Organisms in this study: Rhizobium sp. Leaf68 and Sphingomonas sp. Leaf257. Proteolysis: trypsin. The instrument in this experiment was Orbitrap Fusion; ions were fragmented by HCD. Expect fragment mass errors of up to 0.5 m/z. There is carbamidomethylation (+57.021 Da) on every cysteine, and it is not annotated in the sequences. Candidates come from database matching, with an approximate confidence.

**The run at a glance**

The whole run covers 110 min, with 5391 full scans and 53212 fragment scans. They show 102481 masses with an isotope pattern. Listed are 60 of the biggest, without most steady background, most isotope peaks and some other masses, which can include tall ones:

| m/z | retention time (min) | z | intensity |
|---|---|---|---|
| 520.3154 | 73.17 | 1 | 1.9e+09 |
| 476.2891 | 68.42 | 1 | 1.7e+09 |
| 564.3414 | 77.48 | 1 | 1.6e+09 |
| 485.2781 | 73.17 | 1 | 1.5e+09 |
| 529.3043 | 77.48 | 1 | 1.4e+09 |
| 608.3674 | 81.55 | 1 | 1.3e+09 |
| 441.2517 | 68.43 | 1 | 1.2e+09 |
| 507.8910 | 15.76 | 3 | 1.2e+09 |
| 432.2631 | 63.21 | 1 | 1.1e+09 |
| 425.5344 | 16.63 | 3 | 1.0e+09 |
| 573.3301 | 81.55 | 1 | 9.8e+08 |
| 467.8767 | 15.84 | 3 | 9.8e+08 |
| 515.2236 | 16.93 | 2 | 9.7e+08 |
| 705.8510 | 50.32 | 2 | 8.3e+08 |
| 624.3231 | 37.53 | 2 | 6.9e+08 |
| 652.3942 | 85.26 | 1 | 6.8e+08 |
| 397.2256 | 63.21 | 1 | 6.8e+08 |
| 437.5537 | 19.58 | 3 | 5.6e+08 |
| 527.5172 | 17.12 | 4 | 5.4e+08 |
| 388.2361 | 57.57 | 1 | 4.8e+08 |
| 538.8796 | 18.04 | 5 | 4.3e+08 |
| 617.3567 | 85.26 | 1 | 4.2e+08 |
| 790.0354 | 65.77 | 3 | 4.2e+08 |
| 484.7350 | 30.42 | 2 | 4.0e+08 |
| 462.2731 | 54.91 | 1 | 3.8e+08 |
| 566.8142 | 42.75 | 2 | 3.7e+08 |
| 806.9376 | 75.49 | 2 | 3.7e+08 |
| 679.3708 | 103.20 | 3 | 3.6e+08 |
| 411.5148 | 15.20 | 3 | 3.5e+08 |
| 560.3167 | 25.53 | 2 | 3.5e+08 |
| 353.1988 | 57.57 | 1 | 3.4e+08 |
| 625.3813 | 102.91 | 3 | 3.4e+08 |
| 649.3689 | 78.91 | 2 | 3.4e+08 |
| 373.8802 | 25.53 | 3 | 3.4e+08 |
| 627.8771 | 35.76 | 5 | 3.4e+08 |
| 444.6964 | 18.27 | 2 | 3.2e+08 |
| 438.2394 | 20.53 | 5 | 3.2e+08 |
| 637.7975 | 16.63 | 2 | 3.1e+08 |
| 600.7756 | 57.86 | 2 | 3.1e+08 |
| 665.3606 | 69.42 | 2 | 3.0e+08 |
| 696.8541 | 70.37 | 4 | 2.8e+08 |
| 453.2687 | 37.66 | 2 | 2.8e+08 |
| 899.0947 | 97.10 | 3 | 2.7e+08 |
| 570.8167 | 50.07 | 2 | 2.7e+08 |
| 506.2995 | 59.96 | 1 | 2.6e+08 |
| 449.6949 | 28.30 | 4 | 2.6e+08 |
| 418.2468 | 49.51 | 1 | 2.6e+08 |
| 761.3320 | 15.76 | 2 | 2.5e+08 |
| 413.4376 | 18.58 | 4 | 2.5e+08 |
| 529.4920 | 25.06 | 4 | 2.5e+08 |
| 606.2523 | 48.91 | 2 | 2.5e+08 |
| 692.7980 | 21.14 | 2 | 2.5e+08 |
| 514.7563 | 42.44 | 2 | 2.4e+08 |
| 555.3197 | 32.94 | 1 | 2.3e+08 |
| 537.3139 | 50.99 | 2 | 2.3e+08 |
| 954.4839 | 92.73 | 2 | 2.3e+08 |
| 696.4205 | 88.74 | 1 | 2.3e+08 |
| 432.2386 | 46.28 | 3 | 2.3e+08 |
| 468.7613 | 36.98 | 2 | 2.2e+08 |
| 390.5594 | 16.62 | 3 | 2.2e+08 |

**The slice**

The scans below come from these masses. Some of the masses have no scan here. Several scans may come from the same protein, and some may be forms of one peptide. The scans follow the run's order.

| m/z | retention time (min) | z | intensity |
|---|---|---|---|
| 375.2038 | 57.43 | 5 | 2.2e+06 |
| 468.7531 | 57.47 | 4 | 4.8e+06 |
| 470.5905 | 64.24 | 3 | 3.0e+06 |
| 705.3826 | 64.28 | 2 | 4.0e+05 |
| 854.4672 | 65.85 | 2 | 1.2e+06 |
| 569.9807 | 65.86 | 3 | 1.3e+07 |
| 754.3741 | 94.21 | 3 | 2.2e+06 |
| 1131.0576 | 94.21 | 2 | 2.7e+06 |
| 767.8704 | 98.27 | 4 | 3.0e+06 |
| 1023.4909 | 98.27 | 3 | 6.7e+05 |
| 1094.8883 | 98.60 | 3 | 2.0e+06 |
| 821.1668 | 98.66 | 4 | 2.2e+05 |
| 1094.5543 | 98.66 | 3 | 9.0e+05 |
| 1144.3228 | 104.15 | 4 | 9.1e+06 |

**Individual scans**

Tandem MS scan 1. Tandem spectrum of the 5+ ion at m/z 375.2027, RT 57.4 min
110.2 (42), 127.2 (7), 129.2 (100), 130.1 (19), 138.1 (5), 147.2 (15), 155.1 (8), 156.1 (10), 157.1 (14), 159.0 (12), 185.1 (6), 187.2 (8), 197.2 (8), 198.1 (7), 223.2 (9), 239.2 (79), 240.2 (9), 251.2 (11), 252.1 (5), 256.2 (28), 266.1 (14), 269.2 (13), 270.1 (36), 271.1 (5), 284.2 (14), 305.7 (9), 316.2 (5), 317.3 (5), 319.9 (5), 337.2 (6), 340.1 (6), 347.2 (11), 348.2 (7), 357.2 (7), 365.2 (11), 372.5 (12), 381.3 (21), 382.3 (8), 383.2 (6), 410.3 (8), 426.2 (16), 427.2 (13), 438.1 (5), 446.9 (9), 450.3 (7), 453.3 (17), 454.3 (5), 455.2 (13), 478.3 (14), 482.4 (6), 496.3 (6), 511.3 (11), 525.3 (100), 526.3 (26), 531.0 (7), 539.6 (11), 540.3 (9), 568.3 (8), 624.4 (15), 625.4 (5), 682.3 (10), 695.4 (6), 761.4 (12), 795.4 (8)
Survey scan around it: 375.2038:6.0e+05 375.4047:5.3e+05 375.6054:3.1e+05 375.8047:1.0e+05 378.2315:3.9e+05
Hits:
  VRPGDLGVDAMHINLHK (0.99)
Source protein: glycine dehydrogenase (aminomethyl-transferring) (gcvPB, A0A7Y7UQV4, Sphingomonas sanguinis)
Identified fragments:
b(5): 525.3
b(2)-NH3: 239.2
imm. H: 110.2
b(2): 256.2
b(5) iso1: 526.3
y(6)^2: 381.3
y(5): 624.4
y(1): 147.2
y(2)-H2O: 266.1
y(2): 284.2
b(9)^2: 455.2
y(6): 761.4
y(4): 511.3
y(9)^2 or y(15)^3: 539.6
b(4): 410.3
b(7): 695.4
b(6)^2: 319.9
y(5) iso1: 625.4

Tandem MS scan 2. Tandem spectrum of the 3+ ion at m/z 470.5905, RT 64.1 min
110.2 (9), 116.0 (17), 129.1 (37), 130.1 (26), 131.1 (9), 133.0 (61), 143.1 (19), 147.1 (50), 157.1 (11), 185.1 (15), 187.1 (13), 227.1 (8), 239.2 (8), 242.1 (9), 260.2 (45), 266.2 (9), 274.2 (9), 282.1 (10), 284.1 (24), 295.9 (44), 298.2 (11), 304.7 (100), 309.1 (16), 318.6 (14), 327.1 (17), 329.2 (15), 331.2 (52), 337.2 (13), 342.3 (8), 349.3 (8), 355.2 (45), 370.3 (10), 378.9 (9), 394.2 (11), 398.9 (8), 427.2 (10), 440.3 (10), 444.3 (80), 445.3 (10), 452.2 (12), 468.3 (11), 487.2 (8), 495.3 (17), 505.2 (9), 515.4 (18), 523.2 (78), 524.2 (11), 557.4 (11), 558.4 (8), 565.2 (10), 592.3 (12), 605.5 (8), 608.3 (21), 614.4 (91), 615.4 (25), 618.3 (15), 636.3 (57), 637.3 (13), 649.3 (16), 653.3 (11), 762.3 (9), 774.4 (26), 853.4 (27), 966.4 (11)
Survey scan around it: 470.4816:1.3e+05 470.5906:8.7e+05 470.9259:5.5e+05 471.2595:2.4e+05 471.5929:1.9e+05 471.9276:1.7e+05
Hits:
  AGAHGELCGILAIK (0.99)
Source protein: glycine dehydrogenase (aminomethyl-transferring) (gcvPB, A0A7Y7UQV4, Sphingomonas sanguinis)
Identified fragments:
y(6): 614.4
y(4): 444.3
b(6): 523.2
b(7): 636.3
y(3): 331.2
y(1): 147.1
y(2): 260.2
b(2): 129.1
b(9): 853.4
y(7): 774.4
y(6) iso1: 615.4
a(6): 495.3
a(4): 309.1
b(7)-H2O: 618.3
b(7)^2: 318.6
b(4): 337.2
b(7) iso1: 637.3
y(5): 557.4
b(10): 966.4
b(6) iso1: 524.2
b(5): 394.2
y(4) iso1: 445.3
b(9)^2: 427.2
y(2)-H2O: 242.1
imm. H: 110.2
b(6)-H2O: 505.2
b(8)^2: 398.9

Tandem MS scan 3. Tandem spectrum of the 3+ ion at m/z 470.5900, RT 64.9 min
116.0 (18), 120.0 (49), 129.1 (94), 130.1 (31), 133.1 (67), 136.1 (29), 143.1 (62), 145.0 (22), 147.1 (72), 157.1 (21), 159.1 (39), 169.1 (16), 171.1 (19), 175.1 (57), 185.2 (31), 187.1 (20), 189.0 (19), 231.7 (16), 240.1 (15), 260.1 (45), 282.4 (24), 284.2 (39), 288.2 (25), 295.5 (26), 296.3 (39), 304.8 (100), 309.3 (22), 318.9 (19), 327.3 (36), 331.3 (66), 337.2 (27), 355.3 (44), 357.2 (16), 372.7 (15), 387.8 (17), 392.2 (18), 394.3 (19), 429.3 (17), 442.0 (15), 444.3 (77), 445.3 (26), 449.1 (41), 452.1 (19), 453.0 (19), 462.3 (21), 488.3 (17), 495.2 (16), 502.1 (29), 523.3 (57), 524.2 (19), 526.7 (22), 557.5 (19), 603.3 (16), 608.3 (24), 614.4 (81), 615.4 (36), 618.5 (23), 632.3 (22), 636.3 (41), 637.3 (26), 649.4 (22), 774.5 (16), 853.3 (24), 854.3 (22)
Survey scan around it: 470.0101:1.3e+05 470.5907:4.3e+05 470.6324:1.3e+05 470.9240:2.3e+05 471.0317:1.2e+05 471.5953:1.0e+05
Same precursor as scan 2. Recurring here: that scan's b(9), y(1), y(2), y(3), y(4), y(5), y(6) and y(7).
Hits:
  AGAHGELCGILAIK (0.99)
Source protein: glycine dehydrogenase (aminomethyl-transferring) (gcvPB, A0A7Y7UQV4, Sphingomonas sanguinis)
Identified fragments:
b(2): 129.1
y(6): 614.4
y(4): 444.3
y(1): 147.1
y(3): 331.3
b(6): 523.3
y(2): 260.1
b(7): 636.3
y(6) iso1: 615.4
b(4): 337.2
y(4) iso1: 445.3
b(9): 853.3
b(13)^2 or y(12)-H2O^2: 632.3
b(5): 394.3
b(7)^2: 318.9
y(5): 557.5
b(6) iso1: 524.2
y(7)^2: 387.8
b(4)^2: 169.1
y(7): 774.5

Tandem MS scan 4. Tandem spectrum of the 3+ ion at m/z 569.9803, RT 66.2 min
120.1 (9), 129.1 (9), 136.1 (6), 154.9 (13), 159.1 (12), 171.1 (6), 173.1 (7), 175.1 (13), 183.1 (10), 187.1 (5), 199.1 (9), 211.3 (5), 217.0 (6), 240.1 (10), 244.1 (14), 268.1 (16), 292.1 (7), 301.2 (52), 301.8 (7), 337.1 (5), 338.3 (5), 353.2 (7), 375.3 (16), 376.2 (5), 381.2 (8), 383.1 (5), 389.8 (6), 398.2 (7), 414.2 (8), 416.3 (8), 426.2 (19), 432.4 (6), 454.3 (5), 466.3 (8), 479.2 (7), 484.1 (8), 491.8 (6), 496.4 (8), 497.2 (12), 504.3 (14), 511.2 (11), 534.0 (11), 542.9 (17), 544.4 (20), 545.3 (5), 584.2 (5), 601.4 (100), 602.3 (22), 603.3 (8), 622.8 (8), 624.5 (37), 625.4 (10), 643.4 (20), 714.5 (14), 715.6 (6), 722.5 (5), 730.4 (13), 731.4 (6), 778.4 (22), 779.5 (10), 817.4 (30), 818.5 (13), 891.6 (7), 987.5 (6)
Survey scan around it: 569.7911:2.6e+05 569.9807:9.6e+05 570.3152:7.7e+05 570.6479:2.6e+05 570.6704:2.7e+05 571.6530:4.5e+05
Hits:
  KDPIGLPGLSEPETVR (0.99)
Source protein: glycine dehydrogenase (aminomethyl-transferring) (gcvPB, A0A7Y7UQV4, Sphingomonas sanguinis)
Identified fragments:
y(5): 601.4
y(5)^2: 301.2
b(6): 624.5
y(7): 817.4
y(5) iso1: 602.3
b(8): 778.4
y(10)^2: 542.9
y(3): 375.3
b(2): 244.1
y(4): 504.3
y(6): 730.4
y(7) iso1: 818.5
y(1): 175.1
y(10)-H2O^2: 534.0
b(5): 511.2
b(6) iso1: 625.4
b(8) iso1: 779.5
b(9): 891.6
y(6) iso1: 731.4
y(9): 987.5
b(3)^2: 171.1
b(8)^2: 389.8
y(3) iso1: 376.2
b(4): 454.3

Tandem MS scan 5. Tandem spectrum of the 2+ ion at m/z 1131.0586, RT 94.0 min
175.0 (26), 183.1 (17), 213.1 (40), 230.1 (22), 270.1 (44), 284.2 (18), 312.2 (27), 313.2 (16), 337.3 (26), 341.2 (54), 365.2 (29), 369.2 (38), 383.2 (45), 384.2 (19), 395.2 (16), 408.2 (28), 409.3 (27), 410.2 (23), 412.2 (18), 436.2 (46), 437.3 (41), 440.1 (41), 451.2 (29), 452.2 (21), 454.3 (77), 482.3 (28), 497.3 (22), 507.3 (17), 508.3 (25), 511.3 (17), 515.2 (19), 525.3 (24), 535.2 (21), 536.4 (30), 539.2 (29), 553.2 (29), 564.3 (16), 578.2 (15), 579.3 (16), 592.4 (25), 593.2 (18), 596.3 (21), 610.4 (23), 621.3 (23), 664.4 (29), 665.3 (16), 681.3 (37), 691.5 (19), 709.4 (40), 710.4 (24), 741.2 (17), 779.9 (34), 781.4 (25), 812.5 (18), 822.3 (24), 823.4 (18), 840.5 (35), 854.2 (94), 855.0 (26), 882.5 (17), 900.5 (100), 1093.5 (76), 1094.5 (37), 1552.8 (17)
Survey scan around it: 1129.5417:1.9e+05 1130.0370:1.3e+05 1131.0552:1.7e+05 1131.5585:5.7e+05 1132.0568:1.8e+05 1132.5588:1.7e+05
Hits:
  LGPDVAGVMITNPNTCGLFER (0.99)
Source protein: glycine dehydrogenase (aminomethyl-transferring) (gcvPB, A0A7Y7UQV4, Sphingomonas sanguinis)
Identified fragments:
a(5): 454.3
y(9): 1093.5
b(4): 383.2
b(8): 709.4
y(9) iso1: 1094.5
b(9): 840.5
b(6): 553.2
b(4)-H2O: 365.2
y(3): 451.2
b(5): 482.3
y(1): 175.0
b(7)-H2O: 592.4
y(6): 781.4
a(6): 525.3
b(8) iso1: 710.4
y(5): 621.3
b(7): 610.4
b(6)-H2O: 535.2
b(8)-H2O: 691.5
a(9): 812.5
y(13): 1552.8
y(7): 882.5
y(4): 564.3

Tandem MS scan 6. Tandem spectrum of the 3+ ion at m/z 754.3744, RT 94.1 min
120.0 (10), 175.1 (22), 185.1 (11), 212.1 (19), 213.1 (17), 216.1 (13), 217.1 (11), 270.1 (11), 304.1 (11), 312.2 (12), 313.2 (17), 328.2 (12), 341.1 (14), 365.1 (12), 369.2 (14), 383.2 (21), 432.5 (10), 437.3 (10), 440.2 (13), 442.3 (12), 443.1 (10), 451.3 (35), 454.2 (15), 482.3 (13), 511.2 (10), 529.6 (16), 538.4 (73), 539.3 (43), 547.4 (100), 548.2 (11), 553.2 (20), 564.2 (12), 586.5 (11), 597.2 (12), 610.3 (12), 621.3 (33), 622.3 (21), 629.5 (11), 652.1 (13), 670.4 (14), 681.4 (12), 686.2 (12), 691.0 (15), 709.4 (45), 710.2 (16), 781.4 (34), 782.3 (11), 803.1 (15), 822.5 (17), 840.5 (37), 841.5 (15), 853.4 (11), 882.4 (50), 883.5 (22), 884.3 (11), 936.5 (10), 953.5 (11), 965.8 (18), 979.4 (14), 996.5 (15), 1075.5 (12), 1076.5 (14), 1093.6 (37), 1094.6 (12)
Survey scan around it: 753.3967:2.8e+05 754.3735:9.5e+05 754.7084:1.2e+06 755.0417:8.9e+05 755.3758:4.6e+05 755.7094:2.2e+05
Same neutral mass as scan 5, at another charge and at about the same time. Recurring here: scan 5's b(8), y(1), y(3), y(4), y(5), y(6), y(7) and y(9).
Hits:
  LGPDVAGVMITNPNTCGLFER (0.99)
Source protein: glycine dehydrogenase (aminomethyl-transferring) (gcvPB, A0A7Y7UQV4, Sphingomonas sanguinis)
Identified fragments:
y(9)^2 or y(4)-NH3: 547.4
y(7): 882.4
b(8): 709.4
b(9) or b(17)-H2O^2: 840.5
y(9): 1093.6
y(3): 451.3
y(6): 781.4
y(5): 621.3
y(7) iso1: 883.5
y(1): 175.1
b(4): 383.2
b(6): 553.2
b(8) iso1: 710.2
y(8): 996.5
y(8)-NH3 or b(19)^2: 979.4
y(9)-NH3: 1076.5
b(5): 482.3
y(9)-H2O: 1075.5
y(4): 564.2
b(7): 610.3
y(9) iso1: 1094.6
a(8) or b(14)-H2O^2: 681.4
y(6) iso1: 782.3
y(2): 304.1
b(10): 953.5
imm. F: 120.0

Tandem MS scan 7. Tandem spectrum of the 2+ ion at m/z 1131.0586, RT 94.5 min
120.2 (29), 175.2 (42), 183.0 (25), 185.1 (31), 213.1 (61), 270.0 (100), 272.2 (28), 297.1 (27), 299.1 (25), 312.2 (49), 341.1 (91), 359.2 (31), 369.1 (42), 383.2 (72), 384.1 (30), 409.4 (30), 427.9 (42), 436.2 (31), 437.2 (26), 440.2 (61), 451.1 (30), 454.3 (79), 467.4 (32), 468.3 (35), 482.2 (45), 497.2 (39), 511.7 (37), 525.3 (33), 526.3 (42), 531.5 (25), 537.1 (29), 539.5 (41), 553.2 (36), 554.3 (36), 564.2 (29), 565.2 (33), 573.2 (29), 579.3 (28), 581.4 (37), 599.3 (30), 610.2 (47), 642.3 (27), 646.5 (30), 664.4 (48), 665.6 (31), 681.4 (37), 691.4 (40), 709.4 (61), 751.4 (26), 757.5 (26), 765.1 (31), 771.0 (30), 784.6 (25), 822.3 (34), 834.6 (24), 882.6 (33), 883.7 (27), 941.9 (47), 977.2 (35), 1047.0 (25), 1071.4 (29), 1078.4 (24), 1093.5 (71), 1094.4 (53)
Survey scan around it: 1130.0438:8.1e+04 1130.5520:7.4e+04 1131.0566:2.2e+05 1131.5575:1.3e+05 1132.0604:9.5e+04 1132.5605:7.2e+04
The same precursor as scan 5 and at about the same time. The peaks in common include scan 5's b(5), b(6), b(7), b(8), y(1), y(3), y(4) and y(9).
Hits:
  LGPDVAGVMITNPNTCGLFER (0.99)
Source protein: glycine dehydrogenase (aminomethyl-transferring) (gcvPB, A0A7Y7UQV4, Sphingomonas sanguinis)
Identified fragments:
a(5): 454.3
b(4): 383.2
y(9): 1093.5
b(8): 709.4
y(9) iso1: 1094.4
b(7): 610.2
b(5): 482.2
y(1): 175.2
a(8): 681.4
b(6): 553.2
a(6): 525.3
y(3): 451.1
y(4): 564.2
imm. F: 120.2

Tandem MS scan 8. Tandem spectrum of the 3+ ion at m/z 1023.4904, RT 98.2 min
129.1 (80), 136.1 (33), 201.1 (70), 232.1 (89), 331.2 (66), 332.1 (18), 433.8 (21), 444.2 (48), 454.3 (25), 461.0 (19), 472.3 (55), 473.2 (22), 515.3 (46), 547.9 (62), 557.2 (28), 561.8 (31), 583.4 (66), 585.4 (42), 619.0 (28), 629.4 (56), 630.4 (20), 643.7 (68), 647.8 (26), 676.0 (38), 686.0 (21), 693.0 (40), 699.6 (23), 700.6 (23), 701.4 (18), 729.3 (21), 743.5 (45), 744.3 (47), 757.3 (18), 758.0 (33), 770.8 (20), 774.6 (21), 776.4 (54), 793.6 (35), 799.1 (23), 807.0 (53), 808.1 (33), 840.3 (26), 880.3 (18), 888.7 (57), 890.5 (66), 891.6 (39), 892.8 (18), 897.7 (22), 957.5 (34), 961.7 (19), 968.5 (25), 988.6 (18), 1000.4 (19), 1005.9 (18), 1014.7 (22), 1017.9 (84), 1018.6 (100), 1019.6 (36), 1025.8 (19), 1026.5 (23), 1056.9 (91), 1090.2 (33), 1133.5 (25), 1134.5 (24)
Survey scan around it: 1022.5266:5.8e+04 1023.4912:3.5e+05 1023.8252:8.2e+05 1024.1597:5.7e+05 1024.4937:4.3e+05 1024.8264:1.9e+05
Hits:
  DLKDISDAVHAAGGYVYCDGANFNAIVGR (0.99)
Source protein: glycine dehydrogenase (aminomethyl-transferring) (gcvPB, A0A7Y7UQV4, Sphingomonas sanguinis)
Identified fragments:
y(10): 1018.6
y(20)^2: 1056.9
y(2): 232.1
a(2): 201.1
y(3): 331.2
y(8): 890.5
b(11)^2: 583.4
b(10)^2: 547.9
y(16)^2 or b(17)^2: 888.7
y(6): 629.4
b(4): 472.3
y(7): 776.4
b(16)^2: 807.0
y(4): 444.2
y(5): 515.3
b(5): 585.4
y(8) iso1: 891.6
b(14)^2: 676.0
y(10) iso1: 1019.6
b(9): 957.5
imm. Y: 136.1
b(21)^2: 1090.2
b(12)^2: 619.0
y(12)^2 or b(13)^2: 647.8
b(18)^2: 968.5
y(11): 1133.5
b(4)-H2O: 454.3
b(4) iso1: 473.2
y(6) iso1: 630.4
y(9): 961.7
b(15)^2: 757.3

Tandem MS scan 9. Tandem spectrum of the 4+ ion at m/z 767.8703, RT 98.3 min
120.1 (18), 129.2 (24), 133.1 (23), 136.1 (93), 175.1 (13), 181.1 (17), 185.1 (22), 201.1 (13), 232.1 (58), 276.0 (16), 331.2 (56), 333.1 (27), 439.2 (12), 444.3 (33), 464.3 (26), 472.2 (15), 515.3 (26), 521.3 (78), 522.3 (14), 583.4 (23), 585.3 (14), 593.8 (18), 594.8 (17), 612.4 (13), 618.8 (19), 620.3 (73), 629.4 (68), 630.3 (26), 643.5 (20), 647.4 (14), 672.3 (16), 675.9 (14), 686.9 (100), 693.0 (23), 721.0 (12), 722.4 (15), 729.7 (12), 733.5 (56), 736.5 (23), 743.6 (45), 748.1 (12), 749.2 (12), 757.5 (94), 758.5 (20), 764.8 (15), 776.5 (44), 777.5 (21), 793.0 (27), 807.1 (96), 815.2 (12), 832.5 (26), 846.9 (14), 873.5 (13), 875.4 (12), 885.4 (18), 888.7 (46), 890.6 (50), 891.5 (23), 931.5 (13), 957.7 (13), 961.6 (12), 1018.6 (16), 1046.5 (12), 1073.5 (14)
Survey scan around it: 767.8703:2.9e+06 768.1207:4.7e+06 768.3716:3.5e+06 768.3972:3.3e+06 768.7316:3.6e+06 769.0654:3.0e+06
The same neutral mass as scan 8, at another charge and at about the same time. The peaks in common include that scan's y(3), y(4), y(5), y(6), y(7), y(8), y(9) and y(10).
Hits:
  DLKDISDAVHAAGGYVYCDGANFNAIVGR (0.99)
Source protein: glycine dehydrogenase (aminomethyl-transferring) (gcvPB, A0A7Y7UQV4, Sphingomonas sanguinis)
Identified fragments:
b(16)^2: 807.1
b(15)^2: 757.5
imm. Y: 136.1
y(6): 629.4
y(2): 232.1
y(3): 331.2
y(8): 890.6
b(17)^2 or y(16)^2: 888.7
y(7): 776.5
y(4): 444.3
y(5): 515.3
y(6) iso1: 630.3
y(8) iso1: 891.5
b(11)^2: 583.4
y(7) iso1: 777.5
b(12)^2: 618.8
imm. F: 120.1
b(6): 672.3
y(10): 1018.6
b(4): 472.2
b(14)^2: 675.9
b(5): 585.3
b(13)^2 or y(12)^2: 647.4
y(1): 175.1
y(8)-NH3: 873.5
a(2): 201.1
y(6)-NH3: 612.4
y(9): 961.6

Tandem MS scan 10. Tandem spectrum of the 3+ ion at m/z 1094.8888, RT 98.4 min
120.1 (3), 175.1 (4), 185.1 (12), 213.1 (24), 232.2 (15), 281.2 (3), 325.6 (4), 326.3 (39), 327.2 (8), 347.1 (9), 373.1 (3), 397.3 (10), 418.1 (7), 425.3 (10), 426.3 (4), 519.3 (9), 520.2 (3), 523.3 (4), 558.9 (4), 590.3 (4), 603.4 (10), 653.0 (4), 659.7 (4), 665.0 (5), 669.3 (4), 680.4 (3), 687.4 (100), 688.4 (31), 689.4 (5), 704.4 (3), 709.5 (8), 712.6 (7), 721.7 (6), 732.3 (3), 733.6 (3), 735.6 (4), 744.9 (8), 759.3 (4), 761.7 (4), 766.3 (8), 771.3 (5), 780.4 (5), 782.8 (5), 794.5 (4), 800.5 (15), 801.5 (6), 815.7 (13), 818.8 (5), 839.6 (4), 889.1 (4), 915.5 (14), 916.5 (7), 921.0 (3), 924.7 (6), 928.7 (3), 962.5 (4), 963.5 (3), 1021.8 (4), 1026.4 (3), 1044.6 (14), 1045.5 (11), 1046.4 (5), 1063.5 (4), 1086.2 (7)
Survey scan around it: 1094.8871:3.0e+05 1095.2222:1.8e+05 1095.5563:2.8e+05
Hits:
  VILVPESAHGTNPATAAFAGFSVEDIPATADGR isolated at M+1 (0.95)
Source protein: glycine dehydrogenase (aminomethyl-transferring) (gcvPB, A0A7Y7UQV4, Sphingomonas sanguinis)
Identified fragments:
y(7): 687.4
b(3): 326.3
y(7) iso1: 688.4
b(2): 213.1
y(8): 800.5
y(2): 232.2
y(10): 1044.6
y(9): 915.5
b(17)^2: 815.7
a(2): 185.1
y(10) iso1: 1045.5
b(4): 425.3
a(4): 397.3
y(5): 519.3
y(3): 347.1
y(4): 418.1
y(9) iso1: 916.5
y(8) iso1: 801.5
b(19)^2: 924.7
y(6): 590.3
y(1): 175.1
y(5) iso1: 520.2
imm. F: 120.1

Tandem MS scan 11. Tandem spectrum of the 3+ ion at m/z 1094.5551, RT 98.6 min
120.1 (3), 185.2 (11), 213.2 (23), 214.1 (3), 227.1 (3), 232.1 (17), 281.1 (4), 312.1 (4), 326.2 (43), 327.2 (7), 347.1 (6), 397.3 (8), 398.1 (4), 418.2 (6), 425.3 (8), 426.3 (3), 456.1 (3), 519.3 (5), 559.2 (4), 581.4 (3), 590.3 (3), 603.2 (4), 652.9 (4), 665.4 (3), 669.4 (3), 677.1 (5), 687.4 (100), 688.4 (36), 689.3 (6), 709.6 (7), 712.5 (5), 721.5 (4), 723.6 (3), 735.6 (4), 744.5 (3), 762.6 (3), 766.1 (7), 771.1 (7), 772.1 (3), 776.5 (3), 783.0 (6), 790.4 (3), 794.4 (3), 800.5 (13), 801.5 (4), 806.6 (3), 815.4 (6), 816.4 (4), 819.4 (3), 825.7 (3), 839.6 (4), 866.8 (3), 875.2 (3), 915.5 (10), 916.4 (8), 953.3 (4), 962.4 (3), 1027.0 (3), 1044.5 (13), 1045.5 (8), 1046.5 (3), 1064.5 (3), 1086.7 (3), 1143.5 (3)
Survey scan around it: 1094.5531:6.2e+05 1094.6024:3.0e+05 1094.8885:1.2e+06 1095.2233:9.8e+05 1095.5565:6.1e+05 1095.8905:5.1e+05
Hits:
  VILVPESAHGTNPATAAFAGFSVEDIPATADGR (0.99)
Source protein: glycine dehydrogenase (aminomethyl-transferring) (gcvPB, A0A7Y7UQV4, Sphingomonas sanguinis)
Identified fragments:
y(7): 687.4
b(3): 326.2
y(7) iso1: 688.4
b(2): 213.2
y(2): 232.1
y(10): 1044.5
y(8): 800.5
a(2): 185.2
y(9): 915.5
y(10) iso1: 1045.5
a(4): 397.3
b(4): 425.3
y(3): 347.1
y(4): 418.2
b(17)^2: 815.4
y(5): 519.3
y(8) iso1: 801.5
b(11)-H2O: 1086.7
y(6): 590.3
imm. F: 120.1
y(11): 1143.5
b(4) iso1: 426.3
y(7)-H2O: 669.4

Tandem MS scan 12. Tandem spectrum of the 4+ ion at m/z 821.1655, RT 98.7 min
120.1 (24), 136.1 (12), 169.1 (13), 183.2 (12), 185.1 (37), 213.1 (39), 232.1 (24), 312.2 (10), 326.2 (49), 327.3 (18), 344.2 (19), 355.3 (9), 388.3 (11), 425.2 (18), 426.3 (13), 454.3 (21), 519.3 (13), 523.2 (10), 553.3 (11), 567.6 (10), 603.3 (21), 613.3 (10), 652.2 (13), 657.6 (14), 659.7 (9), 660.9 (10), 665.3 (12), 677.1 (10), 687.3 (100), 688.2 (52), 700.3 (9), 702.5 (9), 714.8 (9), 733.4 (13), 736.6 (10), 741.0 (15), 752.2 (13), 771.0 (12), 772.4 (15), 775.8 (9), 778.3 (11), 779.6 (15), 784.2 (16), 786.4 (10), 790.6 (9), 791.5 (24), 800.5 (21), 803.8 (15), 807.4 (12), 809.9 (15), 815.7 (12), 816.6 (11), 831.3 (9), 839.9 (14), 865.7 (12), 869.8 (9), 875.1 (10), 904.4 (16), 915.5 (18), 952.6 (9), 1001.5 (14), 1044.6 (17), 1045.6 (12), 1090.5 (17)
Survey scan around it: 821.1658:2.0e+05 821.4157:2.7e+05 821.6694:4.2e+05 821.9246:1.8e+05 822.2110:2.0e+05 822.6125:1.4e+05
The same neutral mass as scan 11, at another charge and at about the same time. Recurring here: that scan's b(3), b(4), b(17)^2, y(2), y(5), y(7), y(8) and y(10).
Hits:
  VILVPESAHGTNPATAAFAGFSVEDIPATADGR (0.90)
Source protein: glycine dehydrogenase (aminomethyl-transferring) (gcvPB, A0A7Y7UQV4, Sphingomonas sanguinis)
Identified fragments:
y(7): 687.3
y(7) iso1: 688.2
b(3): 326.2
b(2): 213.1
a(2): 185.1
y(2): 232.1
imm. F: 120.1
y(8): 800.5
y(7)^2: 344.2
y(9) or b(19)-H2O^2: 915.5
b(4): 425.2
y(10): 1044.6
y(5): 519.3
b(17)^2: 815.7
y(10) iso1: 1045.6
b(16)-H2O^2: 771.0

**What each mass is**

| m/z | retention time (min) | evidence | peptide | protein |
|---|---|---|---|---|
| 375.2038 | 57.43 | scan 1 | VRPGDLGVDAMHINLHK | gcvPB |
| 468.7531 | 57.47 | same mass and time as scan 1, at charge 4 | VRPGDLGVDAMHINLHK | gcvPB |
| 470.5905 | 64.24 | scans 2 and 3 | AGAHGELCGILAIK | gcvPB |
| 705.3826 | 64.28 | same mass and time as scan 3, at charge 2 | AGAHGELCGILAIK | gcvPB |
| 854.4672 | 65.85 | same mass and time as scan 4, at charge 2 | KDPIGLPGLSEPETVR | gcvPB |
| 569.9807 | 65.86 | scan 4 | KDPIGLPGLSEPETVR | gcvPB |
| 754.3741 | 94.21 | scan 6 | LGPDVAGVMITNPNTCGLFER | gcvPB |
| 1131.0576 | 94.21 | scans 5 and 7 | LGPDVAGVMITNPNTCGLFER | gcvPB |
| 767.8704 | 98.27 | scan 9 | DLKDISDAVHAAGGYVYCDGANFNAIVGR | gcvPB |
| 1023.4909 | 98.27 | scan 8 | DLKDISDAVHAAGGYVYCDGANFNAIVGR | gcvPB |
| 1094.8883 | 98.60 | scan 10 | VILVPESAHGTNPATAAFAGFSVEDIPATADGR isolated at M+1 | gcvPB |
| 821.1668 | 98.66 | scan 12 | VILVPESAHGTNPATAAFAGFSVEDIPATADGR | gcvPB |
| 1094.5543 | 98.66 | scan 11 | VILVPESAHGTNPATAAFAGFSVEDIPATADGR | gcvPB |
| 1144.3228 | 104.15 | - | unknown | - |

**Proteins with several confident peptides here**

- Scans 1, 2, 3, 4, 5, 6, 7, 8, 9, 10, 11 and 12: 6 peptides of glycine dehydrogenase (aminomethyl-transferring) (gcvPB, A0A7Y7UQV4, Sphingomonas sanguinis). These scans cover residues 66-81, 162-175, 188-220 and 230-296 of its 518 residues.